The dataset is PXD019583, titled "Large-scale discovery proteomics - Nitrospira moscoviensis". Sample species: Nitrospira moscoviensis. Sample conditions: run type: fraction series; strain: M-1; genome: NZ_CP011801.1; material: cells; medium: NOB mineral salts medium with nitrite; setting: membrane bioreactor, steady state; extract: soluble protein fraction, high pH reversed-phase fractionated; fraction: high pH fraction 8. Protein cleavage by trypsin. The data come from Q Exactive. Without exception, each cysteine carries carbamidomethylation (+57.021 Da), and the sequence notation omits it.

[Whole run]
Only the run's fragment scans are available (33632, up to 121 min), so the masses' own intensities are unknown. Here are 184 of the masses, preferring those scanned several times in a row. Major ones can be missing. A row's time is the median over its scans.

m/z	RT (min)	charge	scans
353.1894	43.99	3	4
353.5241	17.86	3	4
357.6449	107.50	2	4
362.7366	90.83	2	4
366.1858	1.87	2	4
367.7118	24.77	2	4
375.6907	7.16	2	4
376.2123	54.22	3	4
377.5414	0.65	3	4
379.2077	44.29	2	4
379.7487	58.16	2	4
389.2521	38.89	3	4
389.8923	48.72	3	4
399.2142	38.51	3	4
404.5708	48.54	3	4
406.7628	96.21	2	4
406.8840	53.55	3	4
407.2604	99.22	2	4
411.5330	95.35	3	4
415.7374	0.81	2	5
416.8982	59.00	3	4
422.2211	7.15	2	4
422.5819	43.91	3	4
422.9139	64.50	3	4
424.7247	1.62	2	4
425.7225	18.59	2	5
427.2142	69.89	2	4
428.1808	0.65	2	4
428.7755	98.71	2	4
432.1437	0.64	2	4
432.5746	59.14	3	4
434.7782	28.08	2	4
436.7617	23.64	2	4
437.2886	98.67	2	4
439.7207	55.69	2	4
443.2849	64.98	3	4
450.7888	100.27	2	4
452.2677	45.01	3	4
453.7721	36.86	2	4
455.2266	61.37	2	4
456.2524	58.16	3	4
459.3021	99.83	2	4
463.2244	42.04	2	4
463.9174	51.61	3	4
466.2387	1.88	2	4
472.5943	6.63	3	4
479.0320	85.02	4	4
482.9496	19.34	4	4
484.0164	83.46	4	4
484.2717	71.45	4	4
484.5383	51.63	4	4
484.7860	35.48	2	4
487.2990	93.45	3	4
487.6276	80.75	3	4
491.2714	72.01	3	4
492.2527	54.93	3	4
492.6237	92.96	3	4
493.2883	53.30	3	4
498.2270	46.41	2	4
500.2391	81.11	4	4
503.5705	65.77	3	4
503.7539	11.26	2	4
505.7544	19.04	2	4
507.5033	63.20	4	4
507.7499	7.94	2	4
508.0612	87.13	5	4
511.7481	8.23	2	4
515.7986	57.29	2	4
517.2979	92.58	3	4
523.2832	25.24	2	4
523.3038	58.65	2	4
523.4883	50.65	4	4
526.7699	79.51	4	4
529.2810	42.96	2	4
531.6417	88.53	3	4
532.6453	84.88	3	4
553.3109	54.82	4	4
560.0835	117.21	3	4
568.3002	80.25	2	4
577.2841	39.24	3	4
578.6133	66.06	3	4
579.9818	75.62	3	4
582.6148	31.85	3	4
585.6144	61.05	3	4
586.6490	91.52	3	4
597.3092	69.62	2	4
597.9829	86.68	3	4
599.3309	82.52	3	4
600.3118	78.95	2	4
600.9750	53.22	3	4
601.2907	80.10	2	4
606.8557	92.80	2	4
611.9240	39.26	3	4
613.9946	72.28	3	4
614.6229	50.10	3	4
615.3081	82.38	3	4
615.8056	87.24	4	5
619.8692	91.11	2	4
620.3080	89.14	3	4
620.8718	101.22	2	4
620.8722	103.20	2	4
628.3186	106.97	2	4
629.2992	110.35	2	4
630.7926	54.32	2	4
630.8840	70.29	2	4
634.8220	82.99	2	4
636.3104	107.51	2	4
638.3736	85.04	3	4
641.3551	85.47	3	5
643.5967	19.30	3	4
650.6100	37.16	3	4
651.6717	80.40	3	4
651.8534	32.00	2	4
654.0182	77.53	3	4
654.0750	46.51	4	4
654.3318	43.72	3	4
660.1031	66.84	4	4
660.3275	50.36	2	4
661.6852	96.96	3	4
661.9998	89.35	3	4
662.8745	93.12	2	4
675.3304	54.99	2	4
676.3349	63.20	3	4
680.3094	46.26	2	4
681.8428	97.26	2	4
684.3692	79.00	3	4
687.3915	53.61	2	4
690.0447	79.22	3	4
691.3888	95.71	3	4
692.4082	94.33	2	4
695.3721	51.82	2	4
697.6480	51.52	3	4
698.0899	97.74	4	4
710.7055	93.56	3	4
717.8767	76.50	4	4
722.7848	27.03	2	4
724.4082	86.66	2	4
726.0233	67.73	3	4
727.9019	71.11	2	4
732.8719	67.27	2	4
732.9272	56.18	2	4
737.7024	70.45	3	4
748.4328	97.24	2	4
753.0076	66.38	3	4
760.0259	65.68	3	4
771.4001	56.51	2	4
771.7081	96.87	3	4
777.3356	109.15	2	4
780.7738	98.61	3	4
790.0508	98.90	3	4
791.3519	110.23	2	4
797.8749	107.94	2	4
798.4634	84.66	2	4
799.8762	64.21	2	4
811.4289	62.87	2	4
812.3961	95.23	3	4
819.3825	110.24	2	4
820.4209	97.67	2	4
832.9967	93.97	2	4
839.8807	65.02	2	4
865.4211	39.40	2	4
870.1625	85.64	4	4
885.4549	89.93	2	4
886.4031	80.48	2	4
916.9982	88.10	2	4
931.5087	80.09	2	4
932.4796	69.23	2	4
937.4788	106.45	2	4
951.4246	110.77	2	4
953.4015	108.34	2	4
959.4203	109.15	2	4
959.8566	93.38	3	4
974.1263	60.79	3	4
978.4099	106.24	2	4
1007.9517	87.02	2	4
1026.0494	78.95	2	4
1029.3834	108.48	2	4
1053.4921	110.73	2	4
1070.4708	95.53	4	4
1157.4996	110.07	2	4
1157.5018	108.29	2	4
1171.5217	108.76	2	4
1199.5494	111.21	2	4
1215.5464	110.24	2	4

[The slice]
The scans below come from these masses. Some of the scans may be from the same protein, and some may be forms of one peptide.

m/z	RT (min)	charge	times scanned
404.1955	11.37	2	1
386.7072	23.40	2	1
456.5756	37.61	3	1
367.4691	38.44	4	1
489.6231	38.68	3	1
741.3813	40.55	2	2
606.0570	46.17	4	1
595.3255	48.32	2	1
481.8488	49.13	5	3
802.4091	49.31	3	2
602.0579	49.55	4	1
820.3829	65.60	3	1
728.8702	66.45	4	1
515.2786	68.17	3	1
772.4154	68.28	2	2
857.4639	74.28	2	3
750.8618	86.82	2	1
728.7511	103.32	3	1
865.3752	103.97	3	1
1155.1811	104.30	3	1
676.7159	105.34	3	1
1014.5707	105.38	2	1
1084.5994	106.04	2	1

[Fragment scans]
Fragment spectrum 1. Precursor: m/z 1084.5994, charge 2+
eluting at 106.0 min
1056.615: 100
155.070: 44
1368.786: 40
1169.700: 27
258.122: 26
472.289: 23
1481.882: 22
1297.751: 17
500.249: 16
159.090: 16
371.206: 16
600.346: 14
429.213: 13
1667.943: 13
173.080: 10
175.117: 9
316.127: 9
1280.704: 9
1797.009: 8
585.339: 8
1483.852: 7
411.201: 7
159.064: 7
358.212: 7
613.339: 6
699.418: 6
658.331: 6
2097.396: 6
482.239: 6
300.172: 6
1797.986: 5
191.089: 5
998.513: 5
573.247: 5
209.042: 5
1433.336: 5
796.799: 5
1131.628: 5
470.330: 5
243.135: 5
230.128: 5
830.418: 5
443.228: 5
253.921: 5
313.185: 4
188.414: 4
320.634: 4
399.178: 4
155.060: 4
ID: WAIEWLAQLPFLVQPTVR picked at isotope +1
ID confidence: almost certain
From: Putative Universal stress protein UspA (NITMOv2_3819, A0A0K2GH77)
Peak assignments: {"1056.62": "y9", "1368.79": "y12", "1169.70": "y10", "258.12": "b2", "472.29": "y4", "1481.88": "y13", "1297.75": "y11", "500.25": "b4", "159.09": "W immonium", "371.21": "b3", "600.35": "y5", "429.21": "int. IEW", "1667.94": "y14", "175.12": "y1", "316.13": "int. EW", "1797.01": "y15", "585.34": "int. PFLVQ", "411.20": "int. IEW-H2O", "358.21": "y3-NH3", "699.42": "y6", "482.24": "b4-H2O", "300.17": "int. WL", "998.51": "b8", "243.14": "int. IE", "230.13": "a2", "313.19": "int. LAQ"}

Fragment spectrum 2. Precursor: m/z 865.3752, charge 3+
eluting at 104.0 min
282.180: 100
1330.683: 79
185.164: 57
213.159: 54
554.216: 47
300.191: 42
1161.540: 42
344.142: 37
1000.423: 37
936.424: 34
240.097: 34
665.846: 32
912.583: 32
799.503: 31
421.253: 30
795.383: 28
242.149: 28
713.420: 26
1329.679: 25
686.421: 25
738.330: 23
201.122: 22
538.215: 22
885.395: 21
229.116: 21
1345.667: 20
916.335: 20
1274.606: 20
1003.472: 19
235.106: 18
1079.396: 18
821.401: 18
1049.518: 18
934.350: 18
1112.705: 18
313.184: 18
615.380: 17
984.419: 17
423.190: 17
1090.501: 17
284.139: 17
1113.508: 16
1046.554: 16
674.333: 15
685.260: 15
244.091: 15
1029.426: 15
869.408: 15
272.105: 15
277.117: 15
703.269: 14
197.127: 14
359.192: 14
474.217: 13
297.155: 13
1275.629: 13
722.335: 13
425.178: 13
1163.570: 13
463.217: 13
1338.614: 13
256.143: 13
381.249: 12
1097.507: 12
ID: EQANEMFGDGIMSAIDFSLDM(ox)EK
ID confidence: highly likely
From: Cyanate hydratase (cynS, A0A0K2GAS4)
Peak assignments: {"554.22": "b5-H2O", "1000.42": "y8", "936.42": "y8-CH4SO", "240.10": "b2-H2O", "738.33": "y6", "538.22": "y4", "885.40": "y7", "1079.40": "b10", "821.40": "y7-CH4SO", "423.19": "y3", "1113.51": "y9", "674.33": "y6-CH4SO", "685.26": "b6-H2O", "703.27": "b6", "359.19": "y3-CH4SO", "474.22": "y4-CH4SO", "425.18": "b4-H2O", "1338.61": "y12-CH4SO"}

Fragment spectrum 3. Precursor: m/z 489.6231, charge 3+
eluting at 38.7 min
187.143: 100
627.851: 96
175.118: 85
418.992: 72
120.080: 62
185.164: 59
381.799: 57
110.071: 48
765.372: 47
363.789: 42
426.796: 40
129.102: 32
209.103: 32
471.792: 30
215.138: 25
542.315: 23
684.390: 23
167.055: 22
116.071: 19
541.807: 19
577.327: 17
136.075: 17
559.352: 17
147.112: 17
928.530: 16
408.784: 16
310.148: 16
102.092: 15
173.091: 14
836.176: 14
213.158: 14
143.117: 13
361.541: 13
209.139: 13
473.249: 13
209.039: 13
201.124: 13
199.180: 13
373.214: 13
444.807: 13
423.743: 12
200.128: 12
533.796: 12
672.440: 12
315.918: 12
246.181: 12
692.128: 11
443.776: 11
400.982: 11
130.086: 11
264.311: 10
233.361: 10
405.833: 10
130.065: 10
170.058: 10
ID: VITAHVGRPFTIR
ID confidence: almost certain
From: Proteinase inhibitor I42 chagasin domain-containing protein (NITMOv2_4487, A0A0K2GIU6)
Peak assignments: {"627.85": "y11++", "175.12": "y1", "120.08": "F immonium", "185.16": "a2", "110.07": "H immonium", "684.39": "y12++", "541.81": "y9++", "577.33": "y10++", "928.53": "y8-NH3", "310.15": "int. TAH", "213.16": "b2", "423.74": "y7++"}

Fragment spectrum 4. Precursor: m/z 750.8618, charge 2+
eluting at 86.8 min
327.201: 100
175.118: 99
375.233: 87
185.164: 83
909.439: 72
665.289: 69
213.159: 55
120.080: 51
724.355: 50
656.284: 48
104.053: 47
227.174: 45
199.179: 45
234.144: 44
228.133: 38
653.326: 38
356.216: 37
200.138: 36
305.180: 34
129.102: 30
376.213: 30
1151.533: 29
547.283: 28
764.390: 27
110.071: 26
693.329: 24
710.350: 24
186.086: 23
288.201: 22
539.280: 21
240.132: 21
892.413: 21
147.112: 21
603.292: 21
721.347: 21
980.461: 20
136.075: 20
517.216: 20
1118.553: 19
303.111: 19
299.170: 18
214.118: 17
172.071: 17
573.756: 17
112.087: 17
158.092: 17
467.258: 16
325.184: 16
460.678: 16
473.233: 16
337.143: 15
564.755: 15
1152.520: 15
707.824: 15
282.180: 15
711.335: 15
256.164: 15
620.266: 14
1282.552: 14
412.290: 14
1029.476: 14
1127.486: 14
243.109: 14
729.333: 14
ID: LLEIIGVYGDSLR, carrying an iron(III) ion in place of three protons (+52.911 Da) at an undetermined site
ID confidence: highly likely
From: Cyanate hydratase (cynS, A0A0K2GAS4)
Peak assignments: {"175.12": "y1", "375.23": "y3", "227.17": "b2", "199.18": "a2", "547.28": "y5", "710.35": "y6", "288.20": "y2", "136.08": "Y immonium", "112.09": "R-NH3 immonium", "158.09": "y1-NH3", "473.23": "y4-NH3"}

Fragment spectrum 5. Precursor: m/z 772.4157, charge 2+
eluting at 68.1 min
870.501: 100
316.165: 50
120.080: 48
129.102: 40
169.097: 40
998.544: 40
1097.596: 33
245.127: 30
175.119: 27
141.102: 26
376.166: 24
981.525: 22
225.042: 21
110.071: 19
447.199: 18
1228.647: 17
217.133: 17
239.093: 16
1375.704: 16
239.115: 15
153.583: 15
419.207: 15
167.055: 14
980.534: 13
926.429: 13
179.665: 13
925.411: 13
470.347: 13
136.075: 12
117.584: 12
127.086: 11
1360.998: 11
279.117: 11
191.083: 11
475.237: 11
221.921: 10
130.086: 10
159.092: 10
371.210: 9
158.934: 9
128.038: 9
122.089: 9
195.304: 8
ID: APFMVQPVIVGTER
ID confidence: highly likely
From: Putative Universal stress protein UspA (NITMOv2_3819, A0A0K2GH77)
Peak assignments: {"870.50": "y8", "316.17": "b3", "120.08": "F immonium", "169.10": "b2", "245.13": "int. PF", "175.12": "y1", "141.10": "a2", "376.17": "int. PFM", "981.53": "y9-NH3", "217.13": "int. PF-CO", "279.12": "int. FM", "475.24": "int. PFMV"}

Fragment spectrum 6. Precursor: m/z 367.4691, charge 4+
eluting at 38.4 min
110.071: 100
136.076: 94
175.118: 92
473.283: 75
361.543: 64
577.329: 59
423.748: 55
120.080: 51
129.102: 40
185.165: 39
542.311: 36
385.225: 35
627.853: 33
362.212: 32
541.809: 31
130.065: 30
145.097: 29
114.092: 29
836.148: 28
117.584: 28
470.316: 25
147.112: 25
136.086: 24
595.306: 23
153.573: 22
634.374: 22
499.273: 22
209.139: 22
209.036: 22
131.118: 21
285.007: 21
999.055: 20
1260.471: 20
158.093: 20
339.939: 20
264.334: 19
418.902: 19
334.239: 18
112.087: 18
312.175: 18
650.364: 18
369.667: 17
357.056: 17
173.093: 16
Same neutral mass as scan 3, in a different charge state and at about the same time. Recurring here: scan 3's y1, y7++, y9++, y10++ and y11++.
ID: VITAHVGRPFTIR
ID confidence: almost certain
From: Proteinase inhibitor I42 chagasin domain-containing protein (NITMOv2_4487, A0A0K2GIU6)
Peak assignments: {"110.07": "H immonium", "175.12": "y1", "473.28": "y8++", "361.54": "y9+++", "577.33": "y10++", "423.75": "y7++", "120.08": "F immonium", "185.17": "a2", "542.31": "y9++ isotope", "385.23": "y10+++", "627.85": "y11++", "541.81": "y9++", "145.10": "int. TA-CO", "158.09": "y1-NH3", "418.90": "y11+++", "112.09": "R-NH3 immonium", "173.09": "int. TA"}

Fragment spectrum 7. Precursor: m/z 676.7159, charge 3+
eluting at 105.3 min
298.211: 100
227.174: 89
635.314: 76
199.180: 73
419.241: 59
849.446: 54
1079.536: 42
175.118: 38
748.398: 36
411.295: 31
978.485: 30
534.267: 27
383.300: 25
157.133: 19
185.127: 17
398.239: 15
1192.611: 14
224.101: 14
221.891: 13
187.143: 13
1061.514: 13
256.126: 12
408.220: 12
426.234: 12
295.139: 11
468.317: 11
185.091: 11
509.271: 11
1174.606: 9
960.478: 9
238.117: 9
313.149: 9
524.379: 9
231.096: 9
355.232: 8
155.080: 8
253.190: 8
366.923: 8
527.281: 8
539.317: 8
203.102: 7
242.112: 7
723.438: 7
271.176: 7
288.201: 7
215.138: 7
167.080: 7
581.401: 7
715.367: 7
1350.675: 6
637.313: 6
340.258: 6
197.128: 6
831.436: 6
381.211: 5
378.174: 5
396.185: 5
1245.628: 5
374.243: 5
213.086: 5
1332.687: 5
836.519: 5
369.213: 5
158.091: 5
ID: LLAIIGPSALTETLTDMLR
ID confidence: almost certain
From: Nitrogen regulatory protein P-II (NITMOv2_2972, A0A0K2GFK0)
Peak assignments: {"298.21": "b3", "227.17": "b2", "635.31": "y5", "199.18": "a2", "419.24": "y3", "849.45": "y7", "1079.54": "y9", "175.12": "y1", "748.40": "y6", "411.30": "b4", "978.49": "y8", "534.27": "y4", "383.30": "a4", "157.13": "int. LA-CO", "185.13": "int. LA", "1192.61": "y10", "224.10": "int. GPS-H2O", "187.14": "int. LT-CO", "256.13": "int. PSA", "185.09": "int. PS", "1174.61": "y10-H2O", "960.48": "y8-H2O", "238.12": "int. PSA-H2O", "313.15": "int. GPSA", "524.38": "b5", "231.10": "int. TE", "355.23": "int. AIIG", "155.08": "int. GP", "203.10": "int. TE-CO", "242.11": "int. GPS", "271.18": "y2-NH3", "288.20": "y2", "215.14": "int. LT", "167.08": "int. PS-H2O", "581.40": "b6", "715.37": "y13-H2O++", "1350.68": "y12", "197.13": "int. LT-H2O", "831.44": "y7-H2O", "213.09": "int. TE-H2O", "1332.69": "y12-H2O", "836.52": "b9", "369.21": "int. PSAL", "158.09": "y1-NH3"}

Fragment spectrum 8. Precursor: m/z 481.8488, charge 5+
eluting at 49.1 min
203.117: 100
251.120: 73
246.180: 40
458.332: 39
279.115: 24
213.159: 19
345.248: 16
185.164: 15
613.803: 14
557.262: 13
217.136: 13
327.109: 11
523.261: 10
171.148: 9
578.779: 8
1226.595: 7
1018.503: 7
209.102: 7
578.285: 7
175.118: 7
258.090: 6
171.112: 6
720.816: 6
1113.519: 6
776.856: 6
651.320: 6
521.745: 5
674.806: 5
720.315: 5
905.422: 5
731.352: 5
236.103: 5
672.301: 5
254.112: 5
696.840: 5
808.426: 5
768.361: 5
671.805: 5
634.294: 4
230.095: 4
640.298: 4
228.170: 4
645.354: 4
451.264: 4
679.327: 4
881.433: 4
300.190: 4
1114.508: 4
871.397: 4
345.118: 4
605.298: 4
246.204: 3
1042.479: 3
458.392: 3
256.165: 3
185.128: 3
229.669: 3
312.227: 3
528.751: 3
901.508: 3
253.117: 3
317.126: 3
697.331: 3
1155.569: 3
ID: FMLGSTSNHAIHHAPCSVLVVK
ID confidence: about even
From: Putative Universal stress protein UspA (NITMOv2_3819, A0A0K2GH77), if the peptide is right
Peak assignments: {"251.12": "a2", "246.18": "y2", "458.33": "y4", "279.12": "b2", "345.25": "y3", "640.30": "b12-NH3++", "228.17": "y2-H2O", "451.26": "y8++", "300.19": "int. SVL", "229.67": "y4++", "312.23": "int. VLV", "901.51": "y8"}

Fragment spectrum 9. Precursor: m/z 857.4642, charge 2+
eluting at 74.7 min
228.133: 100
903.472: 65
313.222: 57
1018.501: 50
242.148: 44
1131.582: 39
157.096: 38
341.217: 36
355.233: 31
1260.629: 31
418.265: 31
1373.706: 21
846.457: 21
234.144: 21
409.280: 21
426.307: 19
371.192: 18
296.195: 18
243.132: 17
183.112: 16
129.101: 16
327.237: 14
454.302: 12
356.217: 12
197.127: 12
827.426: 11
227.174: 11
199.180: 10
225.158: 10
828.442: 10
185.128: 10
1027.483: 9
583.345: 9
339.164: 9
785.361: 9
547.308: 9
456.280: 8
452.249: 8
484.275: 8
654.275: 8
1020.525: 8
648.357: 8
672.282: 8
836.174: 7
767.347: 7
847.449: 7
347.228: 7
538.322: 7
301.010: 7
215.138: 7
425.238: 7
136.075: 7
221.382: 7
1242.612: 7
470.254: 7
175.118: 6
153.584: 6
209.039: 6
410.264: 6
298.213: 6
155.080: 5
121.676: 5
ID: VGALLELDGPTTEALSK
ID confidence: almost certain
From: Cyanate hydratase (cynS, A0A0K2GAS4)
Peak assignments: {"228.13": "b3", "903.47": "y9", "313.22": "a4", "1018.50": "y10", "242.15": "int. GAL", "1131.58": "y11", "157.10": "b2", "341.22": "b4", "355.23": "int. GALL", "1260.63": "y12", "418.27": "y4", "1373.71": "y13", "846.46": "y8", "234.14": "y2", "426.31": "a5", "243.13": "int. LE", "129.10": "a2", "454.30": "b5", "356.22": "int. LLE", "227.17": "int. LL", "199.18": "int. LL-CO", "828.44": "y8-H2O", "185.13": "int. AL", "583.35": "b6", "547.31": "y5", "452.25": "y9++", "648.36": "y6", "347.23": "y3", "215.14": "int. LE-CO", "1242.61": "y12-H2O", "298.21": "int. ALL", "155.08": "int. GP"}

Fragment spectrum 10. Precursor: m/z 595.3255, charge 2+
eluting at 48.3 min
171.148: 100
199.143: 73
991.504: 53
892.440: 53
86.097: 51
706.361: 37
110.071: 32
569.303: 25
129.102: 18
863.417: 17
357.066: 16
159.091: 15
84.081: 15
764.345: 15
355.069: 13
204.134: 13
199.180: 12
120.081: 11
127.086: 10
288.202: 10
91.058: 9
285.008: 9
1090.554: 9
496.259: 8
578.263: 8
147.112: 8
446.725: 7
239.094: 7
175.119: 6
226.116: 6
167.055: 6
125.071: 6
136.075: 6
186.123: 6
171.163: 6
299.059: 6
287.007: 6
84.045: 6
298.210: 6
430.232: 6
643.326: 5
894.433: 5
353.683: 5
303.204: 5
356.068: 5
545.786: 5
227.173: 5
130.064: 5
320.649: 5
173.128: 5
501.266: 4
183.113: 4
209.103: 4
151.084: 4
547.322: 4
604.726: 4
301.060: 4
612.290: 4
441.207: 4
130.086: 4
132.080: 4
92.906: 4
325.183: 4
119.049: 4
ID: none found

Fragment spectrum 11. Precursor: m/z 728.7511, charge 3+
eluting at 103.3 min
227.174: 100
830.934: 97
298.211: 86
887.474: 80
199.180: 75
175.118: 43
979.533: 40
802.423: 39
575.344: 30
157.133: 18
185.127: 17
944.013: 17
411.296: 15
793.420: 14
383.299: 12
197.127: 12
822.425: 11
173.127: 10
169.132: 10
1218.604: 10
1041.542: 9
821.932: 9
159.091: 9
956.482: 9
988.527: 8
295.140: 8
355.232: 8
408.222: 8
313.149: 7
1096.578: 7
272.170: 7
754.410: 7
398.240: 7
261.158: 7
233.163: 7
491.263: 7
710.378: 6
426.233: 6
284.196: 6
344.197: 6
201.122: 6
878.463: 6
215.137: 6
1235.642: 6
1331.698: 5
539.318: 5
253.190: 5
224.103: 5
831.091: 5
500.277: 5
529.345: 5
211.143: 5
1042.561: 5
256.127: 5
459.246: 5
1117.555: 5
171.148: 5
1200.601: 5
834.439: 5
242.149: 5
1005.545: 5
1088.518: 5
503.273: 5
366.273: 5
Relative to scan 7, this peptide measures about 156.11 Da heavier. Recurring here: scan 7's b2, b3, b4 and y1. Shifted by that mass: that scan's y3 to 575.34 (y4 here), y7 to 1005.55 (y8 here), y9 to 1235.64 (y10 here).
ID: LLAIIGPSALTETLTDMLRR
ID confidence: almost certain
From: Nitrogen regulatory protein P-II (NITMOv2_2972, A0A0K2GFK0)
Peak assignments: {"227.17": "b2", "830.93": "y15++", "298.21": "b3", "887.47": "y16++", "199.18": "a2", "175.12": "y1", "979.53": "y18++", "802.42": "y14++", "575.34": "y4", "157.13": "int. LA-CO", "185.13": "int. LA", "944.01": "y17++", "411.30": "b4", "793.42": "y14-H2O++", "383.30": "a4", "822.43": "y15-NH3++", "1218.60": "y10-NH3", "821.93": "y15-H2O++", "988.53": "y8-NH3", "355.23": "int. AIIG", "313.15": "int. GPSA", "710.38": "y12++", "284.20": "int. IIG", "878.46": "y16-H2O++", "215.14": "int. LT", "1235.64": "y10", "1331.70": "y11-NH3", "256.13": "int. PSA", "1117.56": "y9-NH3", "1005.55": "y8", "503.27": "y8++"}
Looks chimeric with: PVFFLPPEQLTTSTLSISGPLLDHFR, charge 4, m/z 728.89; its peaks: b2 197.13, b3 344.20, y3 459.25, b4 491.26, y9 1041.54

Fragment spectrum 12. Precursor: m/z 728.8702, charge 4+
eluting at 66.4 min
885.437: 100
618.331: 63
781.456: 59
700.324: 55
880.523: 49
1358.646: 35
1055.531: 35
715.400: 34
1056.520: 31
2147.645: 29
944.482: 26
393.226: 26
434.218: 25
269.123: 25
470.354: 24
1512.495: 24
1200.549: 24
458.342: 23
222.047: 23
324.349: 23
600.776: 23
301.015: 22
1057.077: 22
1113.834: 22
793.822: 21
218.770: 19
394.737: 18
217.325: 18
ID: RAQEALSEVALGGTAVGTGLNCHPQFAR picked at isotope +2
ID confidence: less likely
Other possibilities: RAQEALSEVALGGTAVGTGLN(deam)CHPQFAR picked at isotope +1 - less likely
The 1 Da shift has two readings: isotope or deamidation.
From: Fumarate hydratase class II (fumC, A0A0K2GC26), if the peptide is right
Peak assignments (top candidate): {"885.44": "b8", "618.33": "y5", "1055.53": "b10", "393.23": "y3", "434.22": "y11+++"}

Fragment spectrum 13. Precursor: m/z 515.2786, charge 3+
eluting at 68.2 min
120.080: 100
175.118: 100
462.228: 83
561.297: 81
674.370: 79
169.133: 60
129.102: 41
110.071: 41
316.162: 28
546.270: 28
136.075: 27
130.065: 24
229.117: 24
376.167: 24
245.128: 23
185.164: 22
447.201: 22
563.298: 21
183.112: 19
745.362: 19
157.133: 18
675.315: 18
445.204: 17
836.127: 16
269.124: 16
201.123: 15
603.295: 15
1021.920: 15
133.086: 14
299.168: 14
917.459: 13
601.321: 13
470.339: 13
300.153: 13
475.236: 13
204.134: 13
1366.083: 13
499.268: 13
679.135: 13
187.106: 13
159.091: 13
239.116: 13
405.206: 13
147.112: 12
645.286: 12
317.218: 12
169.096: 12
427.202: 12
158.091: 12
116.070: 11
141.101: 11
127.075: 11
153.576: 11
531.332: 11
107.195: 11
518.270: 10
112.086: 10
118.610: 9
The same neutral mass as scan 5, in a different charge state and at about the same time. Shared peaks include that scan's b2, b3 and y1.
ID: APFMVQPVIVGTER
ID confidence: almost certain
From: Putative Universal stress protein UspA (NITMOv2_3819, A0A0K2GH77)
Peak assignments: {"120.08": "F immonium", "175.12": "y1", "462.23": "y4", "561.30": "y5", "674.37": "y6", "316.16": "b3", "546.27": "b5", "376.17": "int. PFM", "447.20": "b4", "445.20": "y4-NH3", "603.30": "int. PFMVQ", "475.24": "int. PFMV", "405.21": "y3", "169.10": "b2", "158.09": "y1-NH3", "141.10": "a2", "112.09": "R-NH3 immonium"}

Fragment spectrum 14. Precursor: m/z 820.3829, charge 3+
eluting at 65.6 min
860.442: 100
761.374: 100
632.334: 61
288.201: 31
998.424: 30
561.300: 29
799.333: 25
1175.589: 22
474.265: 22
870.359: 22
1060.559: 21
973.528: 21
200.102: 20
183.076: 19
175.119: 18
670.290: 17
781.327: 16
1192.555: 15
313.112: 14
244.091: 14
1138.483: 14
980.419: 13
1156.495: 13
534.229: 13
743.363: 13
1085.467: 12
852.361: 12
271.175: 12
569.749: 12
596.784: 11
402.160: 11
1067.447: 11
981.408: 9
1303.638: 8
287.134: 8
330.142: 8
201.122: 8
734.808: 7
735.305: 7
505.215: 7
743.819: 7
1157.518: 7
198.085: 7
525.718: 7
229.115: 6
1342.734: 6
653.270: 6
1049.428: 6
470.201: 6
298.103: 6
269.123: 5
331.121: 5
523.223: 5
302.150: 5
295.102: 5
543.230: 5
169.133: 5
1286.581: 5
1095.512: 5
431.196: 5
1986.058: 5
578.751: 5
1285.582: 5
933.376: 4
ID: EAANHFEAQSAQDSLVEASGELR
ID confidence: almost certain
From: Fumarate hydratase class II (fumC, A0A0K2GC26)
Peak assignments: {"860.44": "y8", "761.37": "y7", "632.33": "y6", "288.20": "y2", "998.42": "b9", "561.30": "y5", "799.33": "b7", "1175.59": "y11", "474.27": "y4", "870.36": "b8", "1060.56": "y10", "973.53": "y9", "200.10": "int. AQ", "183.08": "b2-H2O", "175.12": "y1", "670.29": "b6", "781.33": "b7-H2O", "313.11": "int. QDS-H2O", "244.09": "int. QD", "1138.48": "b11-H2O", "980.42": "b9-H2O", "1156.50": "b11", "534.23": "b10-H2O++", "743.36": "y7-H2O", "1085.47": "b10", "852.36": "b8-H2O", "271.18": "y2-NH3", "569.75": "b11-H2O++", "402.16": "int. SAQD", "1067.45": "b10-H2O", "981.41": "b9-NH3", "1303.64": "y12", "287.13": "int. AQS", "201.12": "int. SL", "734.81": "b14-H2O++", "735.31": "b14-NH3++", "505.22": "b5-H2O", "743.82": "b14++", "229.12": "int. VE", "653.27": "b6-NH3", "269.12": "int. AQS-H2O", "331.12": "int. QDS", "523.22": "b5", "543.23": "b10++", "578.75": "b11++"}

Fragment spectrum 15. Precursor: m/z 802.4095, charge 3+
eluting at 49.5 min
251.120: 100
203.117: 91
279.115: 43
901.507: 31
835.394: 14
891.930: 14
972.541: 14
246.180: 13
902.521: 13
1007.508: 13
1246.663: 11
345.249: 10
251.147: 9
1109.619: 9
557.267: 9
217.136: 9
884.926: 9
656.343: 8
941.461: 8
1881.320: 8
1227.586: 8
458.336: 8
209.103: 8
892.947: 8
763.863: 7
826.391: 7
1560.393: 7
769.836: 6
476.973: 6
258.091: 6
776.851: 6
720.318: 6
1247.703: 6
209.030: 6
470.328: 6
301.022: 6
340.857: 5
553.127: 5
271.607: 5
ID: FMLGSTSNHAIHHAPCSVLVVK
ID confidence: highly likely
From: Putative Universal stress protein UspA (NITMOv2_3819, A0A0K2GH77)
Peak assignments: {"251.12": "a2", "279.12": "b2", "901.51": "y8", "972.54": "y9", "246.18": "y2", "1007.51": "y19++", "1246.66": "y11", "345.25": "y3", "251.15": "int. IH", "1109.62": "y10", "557.27": "int. PCSVL", "656.34": "int. PCSVLV", "458.34": "y4", "209.10": "int. HA", "258.09": "int. PC"}

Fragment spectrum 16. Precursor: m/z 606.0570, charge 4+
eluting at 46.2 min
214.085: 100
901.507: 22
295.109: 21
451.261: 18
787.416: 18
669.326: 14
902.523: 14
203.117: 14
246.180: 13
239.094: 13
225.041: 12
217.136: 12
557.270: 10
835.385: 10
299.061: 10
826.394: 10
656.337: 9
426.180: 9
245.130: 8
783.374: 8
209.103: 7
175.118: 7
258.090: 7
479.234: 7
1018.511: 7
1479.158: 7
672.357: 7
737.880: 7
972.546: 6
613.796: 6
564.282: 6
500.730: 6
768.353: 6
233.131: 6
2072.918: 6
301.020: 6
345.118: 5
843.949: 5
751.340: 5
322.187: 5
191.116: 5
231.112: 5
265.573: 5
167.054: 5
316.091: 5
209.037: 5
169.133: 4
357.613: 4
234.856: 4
Compared with scan 15, the neutral mass is about 15.99 Da heavier. Recurring here: that scan's y2, y8 and y9. Shifted by that mass: scan 15's b2 to 295.11.
ID: FM(ox)LGSTSNHAIHHAPCSVLVVK
ID confidence: about even
From: Putative Universal stress protein UspA (NITMOv2_3819, A0A0K2GH77), if the peptide is right
Peak assignments: {"901.51": "y8", "295.11": "b2", "451.26": "y8++", "246.18": "y2", "972.55": "y9", "231.11": "b2-CH4SO"}

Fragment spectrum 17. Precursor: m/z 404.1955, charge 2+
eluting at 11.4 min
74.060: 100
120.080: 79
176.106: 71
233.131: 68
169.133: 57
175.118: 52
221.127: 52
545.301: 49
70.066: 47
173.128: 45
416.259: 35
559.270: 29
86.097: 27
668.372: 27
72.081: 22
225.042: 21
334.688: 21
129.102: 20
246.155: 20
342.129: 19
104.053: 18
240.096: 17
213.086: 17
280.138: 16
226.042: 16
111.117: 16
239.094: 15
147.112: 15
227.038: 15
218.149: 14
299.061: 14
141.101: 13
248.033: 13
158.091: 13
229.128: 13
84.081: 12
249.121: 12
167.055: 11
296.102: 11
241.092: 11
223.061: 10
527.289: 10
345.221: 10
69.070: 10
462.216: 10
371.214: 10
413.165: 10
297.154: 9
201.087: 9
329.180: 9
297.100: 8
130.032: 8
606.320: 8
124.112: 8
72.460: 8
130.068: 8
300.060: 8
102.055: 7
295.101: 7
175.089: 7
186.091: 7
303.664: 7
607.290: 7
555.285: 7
ID: FTPDEAK
ID confidence: highly likely
From: Cyanate hydratase (cynS, A0A0K2GAS4)
Peak assignments: {"74.06": "T immonium", "120.08": "F immonium", "221.13": "a2", "70.07": "P immonium", "559.27": "y5", "129.10": "y1-H2O", "342.13": "int. PDE", "280.14": "y5++", "147.11": "y1", "218.15": "y2", "84.08": "K-NH3 immonium", "249.12": "b2", "462.22": "y4", "413.17": "int. PDEA", "329.18": "y3-H2O", "102.06": "E immonium"}

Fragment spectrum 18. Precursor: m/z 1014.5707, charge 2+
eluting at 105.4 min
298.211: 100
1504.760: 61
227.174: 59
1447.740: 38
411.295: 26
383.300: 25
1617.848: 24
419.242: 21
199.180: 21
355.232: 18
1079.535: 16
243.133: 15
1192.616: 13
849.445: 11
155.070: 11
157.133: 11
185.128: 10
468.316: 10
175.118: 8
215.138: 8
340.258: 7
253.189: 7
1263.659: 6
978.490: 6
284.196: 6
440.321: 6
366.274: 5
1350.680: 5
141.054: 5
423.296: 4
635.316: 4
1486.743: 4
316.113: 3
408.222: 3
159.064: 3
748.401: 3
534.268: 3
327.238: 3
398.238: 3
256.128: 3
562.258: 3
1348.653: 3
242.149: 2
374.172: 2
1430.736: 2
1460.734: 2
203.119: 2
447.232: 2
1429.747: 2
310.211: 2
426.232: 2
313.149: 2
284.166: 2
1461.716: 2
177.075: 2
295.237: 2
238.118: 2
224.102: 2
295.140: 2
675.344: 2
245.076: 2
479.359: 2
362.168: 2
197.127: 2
Same neutral mass as scan 7, in a different charge state and at about the same time. The peaks in common include that scan's y4, y5, y6, y7, y8, y9, y10 and y12.
ID: LLAIIGPSALTETLTDMLR
ID confidence: almost certain
From: Nitrogen regulatory protein P-II (NITMOv2_2972, A0A0K2GFK0)
Peak assignments: {"298.21": "b3", "1504.76": "y14", "227.17": "b2", "1447.74": "y13", "411.30": "b4", "383.30": "a4", "1617.85": "y15", "419.24": "y3", "199.18": "a2", "355.23": "int. AIIG", "1079.54": "y9", "1192.62": "y10", "849.45": "y7", "157.13": "int. LA-CO", "185.13": "int. LA", "175.12": "y1", "215.14": "int. LT", "1263.66": "y11", "978.49": "y8", "284.20": "int. IIG", "1350.68": "y12", "635.32": "y5", "1486.74": "y14-H2O", "748.40": "y6", "534.27": "y4", "256.13": "int. PSA", "313.15": "int. GPSA", "238.12": "int. PSA-H2O", "197.13": "int. LT-H2O"}

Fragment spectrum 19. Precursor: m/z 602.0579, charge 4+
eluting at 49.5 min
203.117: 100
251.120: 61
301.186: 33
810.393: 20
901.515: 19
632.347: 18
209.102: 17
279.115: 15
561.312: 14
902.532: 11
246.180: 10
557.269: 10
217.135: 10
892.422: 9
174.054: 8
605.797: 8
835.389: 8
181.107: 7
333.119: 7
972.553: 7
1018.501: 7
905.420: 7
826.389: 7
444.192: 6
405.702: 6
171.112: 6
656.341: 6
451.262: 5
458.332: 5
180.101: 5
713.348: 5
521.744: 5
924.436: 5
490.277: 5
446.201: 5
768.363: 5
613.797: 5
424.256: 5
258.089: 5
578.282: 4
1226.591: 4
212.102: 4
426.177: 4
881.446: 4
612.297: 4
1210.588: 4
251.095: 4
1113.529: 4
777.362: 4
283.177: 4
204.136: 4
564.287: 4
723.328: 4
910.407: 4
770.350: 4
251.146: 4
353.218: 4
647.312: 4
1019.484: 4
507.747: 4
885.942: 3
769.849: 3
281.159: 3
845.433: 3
The same neutral mass as scan 15, at another charge and at about the same time. The peaks in common include that scan's b2, y2, y4, y8 and y9.
ID: FMLGSTSNHAIHHAPCSVLVVK
ID confidence: highly likely
From: Putative Universal stress protein UspA (NITMOv2_3819, A0A0K2GH77)
Peak assignments: {"251.12": "a2", "901.52": "y8", "279.12": "b2", "246.18": "y2", "972.55": "y9", "444.19": "int. PCSV", "656.34": "int. PCSVLV", "451.26": "y8++", "458.33": "y4"}
Looks chimeric with: HAPALAAFTNPTTNSYK, charge 3, m/z 601.97; its peaks: b2 209.10, b5 490.28, b6 561.31, y5 612.30, b7 632.35, y6 713.35, y7 810.39, y8 924.44

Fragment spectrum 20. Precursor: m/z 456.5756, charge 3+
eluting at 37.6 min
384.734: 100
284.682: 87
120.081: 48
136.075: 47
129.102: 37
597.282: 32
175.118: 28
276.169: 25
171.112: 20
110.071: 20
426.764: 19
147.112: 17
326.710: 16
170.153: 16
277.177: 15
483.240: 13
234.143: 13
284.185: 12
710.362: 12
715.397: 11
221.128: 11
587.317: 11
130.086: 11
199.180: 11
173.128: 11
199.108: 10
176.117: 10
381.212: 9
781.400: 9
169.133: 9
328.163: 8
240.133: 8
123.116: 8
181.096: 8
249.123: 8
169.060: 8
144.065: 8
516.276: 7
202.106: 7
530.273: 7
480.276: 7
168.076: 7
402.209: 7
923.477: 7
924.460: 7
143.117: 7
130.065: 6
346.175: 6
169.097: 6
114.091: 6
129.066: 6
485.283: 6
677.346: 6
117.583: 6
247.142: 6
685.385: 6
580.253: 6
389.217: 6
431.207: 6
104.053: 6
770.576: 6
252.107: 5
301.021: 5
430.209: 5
ID: PTFVAAALNGNHR
ID confidence: almost certain
From: Cyanate hydratase (cynS, A0A0K2GAS4)
Peak assignments: {"120.08": "F immonium", "597.28": "y5", "175.12": "y1", "171.11": "a2", "110.07": "H immonium", "483.24": "y4", "710.36": "y6", "587.32": "b6", "199.11": "b2", "781.40": "y7", "328.16": "b3-H2O", "181.10": "b2-H2O", "516.28": "b5", "923.48": "y9", "346.18": "b3", "580.25": "y5-NH3", "389.22": "int. FVAA"}

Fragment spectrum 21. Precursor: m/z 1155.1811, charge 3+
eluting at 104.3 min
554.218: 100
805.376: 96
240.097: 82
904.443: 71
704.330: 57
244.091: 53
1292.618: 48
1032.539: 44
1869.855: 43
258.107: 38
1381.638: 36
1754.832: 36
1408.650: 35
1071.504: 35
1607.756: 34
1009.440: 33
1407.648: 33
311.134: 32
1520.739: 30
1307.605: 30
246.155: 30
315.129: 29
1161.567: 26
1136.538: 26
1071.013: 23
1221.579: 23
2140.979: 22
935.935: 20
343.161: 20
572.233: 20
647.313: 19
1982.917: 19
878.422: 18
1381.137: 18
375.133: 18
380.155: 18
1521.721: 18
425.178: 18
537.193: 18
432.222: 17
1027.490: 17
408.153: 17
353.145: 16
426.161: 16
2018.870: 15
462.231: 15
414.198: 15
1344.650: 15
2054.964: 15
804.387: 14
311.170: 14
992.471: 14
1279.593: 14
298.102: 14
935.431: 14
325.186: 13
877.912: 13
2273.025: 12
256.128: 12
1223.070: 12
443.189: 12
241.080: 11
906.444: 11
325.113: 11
Relative to scan 2, this peptide measures about 869.42 Da heavier. Moved by the same mass: scan 2's y3 to 1292.62 (y12 here), y4 to 1407.65 (y13 here), y6 to 1607.76 (y15 here), y7 to 1754.83 (y16 here), y8 to 1869.86 (y17 here).
ID: EQANEMFGDGIMSAIDFSLDMEKVTGSQGEAR
ID confidence: almost certain
From: Cyanate hydratase (cynS, A0A0K2GAS4)
Peak assignments: {"554.22": "b5-H2O", "805.38": "y8", "240.10": "b2-H2O", "904.44": "y9", "704.33": "y7", "244.09": "int. NE", "1292.62": "y12", "1032.54": "y10", "1869.86": "y17", "258.11": "b2", "1381.64": "y26++ isotope", "1754.83": "y16", "1408.65": "y13 isotope", "1607.76": "y15", "1407.65": "y13", "311.13": "b3-H2O", "1520.74": "y14", "1307.61": "y25++", "246.16": "y2", "315.13": "int. ANE", "1161.57": "y11", "1136.54": "y21++", "1071.01": "y20++", "1221.58": "y23++", "935.94": "y17++ isotope", "343.16": "int. GDGI", "572.23": "b5", "647.31": "y6", "1982.92": "y18", "1381.14": "y26++", "375.13": "int. NEM", "425.18": "b4-H2O", "432.22": "y4", "1027.49": "y19++", "426.16": "b4-NH3", "804.39": "y15++", "935.43": "y17++", "877.91": "y16++", "443.19": "b4", "241.08": "b2-NH3"}

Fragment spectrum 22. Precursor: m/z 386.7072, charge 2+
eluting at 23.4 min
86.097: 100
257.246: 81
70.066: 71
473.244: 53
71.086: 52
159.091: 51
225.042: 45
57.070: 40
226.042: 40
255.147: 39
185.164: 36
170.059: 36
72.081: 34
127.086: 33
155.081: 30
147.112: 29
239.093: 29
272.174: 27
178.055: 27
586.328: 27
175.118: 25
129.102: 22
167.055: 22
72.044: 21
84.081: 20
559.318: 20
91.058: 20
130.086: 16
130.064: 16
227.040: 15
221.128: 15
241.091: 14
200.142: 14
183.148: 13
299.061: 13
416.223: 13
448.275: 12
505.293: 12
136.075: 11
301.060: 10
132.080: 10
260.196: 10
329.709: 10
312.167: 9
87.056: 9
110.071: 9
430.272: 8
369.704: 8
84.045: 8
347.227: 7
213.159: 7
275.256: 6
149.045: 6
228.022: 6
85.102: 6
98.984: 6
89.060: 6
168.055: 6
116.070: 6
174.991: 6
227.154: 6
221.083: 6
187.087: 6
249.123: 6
ID: WLGSGPR
ID confidence: almost certain
From: Fumarate hydratase class II (fumC, A0A0K2GC26)
Peak assignments: {"86.10": "L/I immonium", "70.07": "P immonium", "473.24": "y5", "159.09": "W immonium", "255.15": "y2-NH3", "272.17": "y2", "586.33": "y6", "175.12": "y1", "416.22": "y4", "312.17": "y3-NH3"}

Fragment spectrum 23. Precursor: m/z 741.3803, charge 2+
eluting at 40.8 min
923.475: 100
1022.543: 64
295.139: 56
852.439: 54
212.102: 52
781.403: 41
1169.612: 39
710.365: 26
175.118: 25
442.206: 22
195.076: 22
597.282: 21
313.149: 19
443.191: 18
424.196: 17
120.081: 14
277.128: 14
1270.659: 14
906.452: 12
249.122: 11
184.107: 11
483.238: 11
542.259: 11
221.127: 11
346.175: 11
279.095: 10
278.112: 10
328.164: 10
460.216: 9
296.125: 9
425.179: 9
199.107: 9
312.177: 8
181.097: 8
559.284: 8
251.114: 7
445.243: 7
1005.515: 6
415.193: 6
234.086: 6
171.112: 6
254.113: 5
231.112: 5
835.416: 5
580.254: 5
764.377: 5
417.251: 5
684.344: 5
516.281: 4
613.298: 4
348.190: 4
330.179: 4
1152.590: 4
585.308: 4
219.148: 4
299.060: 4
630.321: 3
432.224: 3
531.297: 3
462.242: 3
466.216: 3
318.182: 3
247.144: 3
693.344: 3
Against scan 20, this peptide measures about 114.04 Da heavier. The peaks in common include that scan's y1, y4, y5, y6, y7 and y9. Shifted by that mass: that scan's b2 to 313.15 (b3 here), b3 to 460.22 (b4 here), b5 to 630.32 (b6 here).
ID: NPTFVAAALNGNHR
ID confidence: almost certain
From: Cyanate hydratase (cynS, A0A0K2GAS4)
Peak assignments: {"923.48": "y9", "1022.54": "y10", "295.14": "b3-H2O", "852.44": "y8", "212.10": "b2", "781.40": "y7", "1169.61": "y11", "710.37": "y6", "175.12": "y1", "442.21": "b4-H2O", "195.08": "b2-NH3", "597.28": "y5", "313.15": "b3", "443.19": "b4-NH3", "120.08": "F immonium", "1270.66": "y12", "906.45": "y9-NH3", "249.12": "int. TF", "184.11": "a2", "483.24": "y4", "542.26": "b5-NH3", "221.13": "int. TF-CO", "346.18": "int. PTF", "328.16": "int. PTF-H2O", "460.22": "b4", "296.13": "b3-NH3", "199.11": "int. PT", "312.18": "y2", "181.10": "int. PT-H2O", "559.28": "b5", "445.24": "int. PTFV", "1005.52": "y10-NH3", "171.11": "int. VA", "231.11": "int. TF-H2O", "835.42": "y8-NH3", "580.25": "y5-NH3", "764.38": "y7-NH3", "516.28": "int. PTFVA", "613.30": "b6-NH3", "348.19": "int. TFV", "330.18": "int. TFV-H2O", "585.31": "y11++", "219.15": "int. FV-CO", "630.32": "b6", "432.22": "a4", "462.24": "y9++", "466.22": "y4-NH3", "318.18": "int. FVA", "247.14": "int. FV", "693.34": "y6-NH3"}

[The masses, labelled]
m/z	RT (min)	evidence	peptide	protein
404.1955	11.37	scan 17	FTPDEAK	cynS
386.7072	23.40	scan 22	WLGSGPR	fumC
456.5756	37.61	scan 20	PTFVAAALNGNHR	cynS
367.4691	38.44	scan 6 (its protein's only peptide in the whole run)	VITAHVGRPFTIR	Proteinase inhibitor I42 chagasin domain-containing protein (A0A0K2GIU6) (rests on one peptide)
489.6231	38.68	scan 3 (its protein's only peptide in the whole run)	VITAHVGRPFTIR	Proteinase inhibitor I42 chagasin domain-containing protein (A0A0K2GIU6) (rests on one peptide)
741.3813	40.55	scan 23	NPTFVAAALNGNHR	cynS
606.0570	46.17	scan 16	FM(ox)LGSTSNHAIHHAPCSVLVVK (uncertain)	Putative Universal stress protein UspA (A0A0K2GH77), if the peptide is right
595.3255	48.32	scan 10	unknown	-
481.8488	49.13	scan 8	FMLGSTSNHAIHHAPCSVLVVK (uncertain)	Putative Universal stress protein UspA (A0A0K2GH77), if the peptide is right
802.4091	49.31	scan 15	FMLGSTSNHAIHHAPCSVLVVK	Putative Universal stress protein UspA (A0A0K2GH77)
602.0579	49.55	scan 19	FMLGSTSNHAIHHAPCSVLVVK	Putative Universal stress protein UspA (A0A0K2GH77)
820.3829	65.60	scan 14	EAANHFEAQSAQDSLVEASGELR	fumC
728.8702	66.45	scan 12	RAQEALSEVALGGTAVGTGLNCHPQFAR picked at isotope +2 (only a guess)	fumC, if the peptide is right
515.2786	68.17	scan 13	APFMVQPVIVGTER	Putative Universal stress protein UspA (A0A0K2GH77)
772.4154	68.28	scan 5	APFMVQPVIVGTER	Putative Universal stress protein UspA (A0A0K2GH77)
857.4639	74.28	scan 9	VGALLELDGPTTEALSK	cynS
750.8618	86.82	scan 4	LLEIIGVYGDSLR with an iron(III) ion in place of three protons (+52.911 Da); the site is not settled	cynS
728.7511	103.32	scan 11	LLAIIGPSALTETLTDMLRR	Nitrogen regulatory protein P-II (A0A0K2GFK0)
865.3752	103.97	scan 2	EQANEMFGDGIMSAIDFSLDM(ox)EK	cynS
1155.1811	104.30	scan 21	EQANEMFGDGIMSAIDFSLDMEKVTGSQGEAR	cynS
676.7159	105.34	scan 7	LLAIIGPSALTETLTDMLR	Nitrogen regulatory protein P-II (A0A0K2GFK0)
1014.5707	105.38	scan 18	LLAIIGPSALTETLTDMLR	Nitrogen regulatory protein P-II (A0A0K2GFK0)
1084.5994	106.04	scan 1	WAIEWLAQLPFLVQPTVR picked at isotope +1	Putative Universal stress protein UspA (A0A0K2GH77)

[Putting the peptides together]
- Scans 1, 5, 13, 15 and 19: 3 peptides of Putative Universal stress protein UspA (NITMOv2_3819, A0A0K2GH77). These scans cover residues 15-32, 44-57 and 125-146 of its 285 residues. Scans 8 and 16 may belong here too.
- Scans 2, 4, 9, 17, 20, 21 and 23: 7 peptides of Cyanate hydratase (cynS, A0A0K2GAS4). These scans cover residues 31-51, 53-69 and 87-131 of its 146 residues.
- Scans 7, 11 and 18: 2 peptides of Nitrogen regulatory protein P-II (NITMOv2_2972, A0A0K2GFK0). These scans cover residues 9-28 of its 99 residues.
- Scans 14 and 22: 2 peptides of Fumarate hydratase class II (fumC, A0A0K2GC26). These scans cover residues 274-296 and 311-317 of its 485 residues. Scan 12 may belong here too.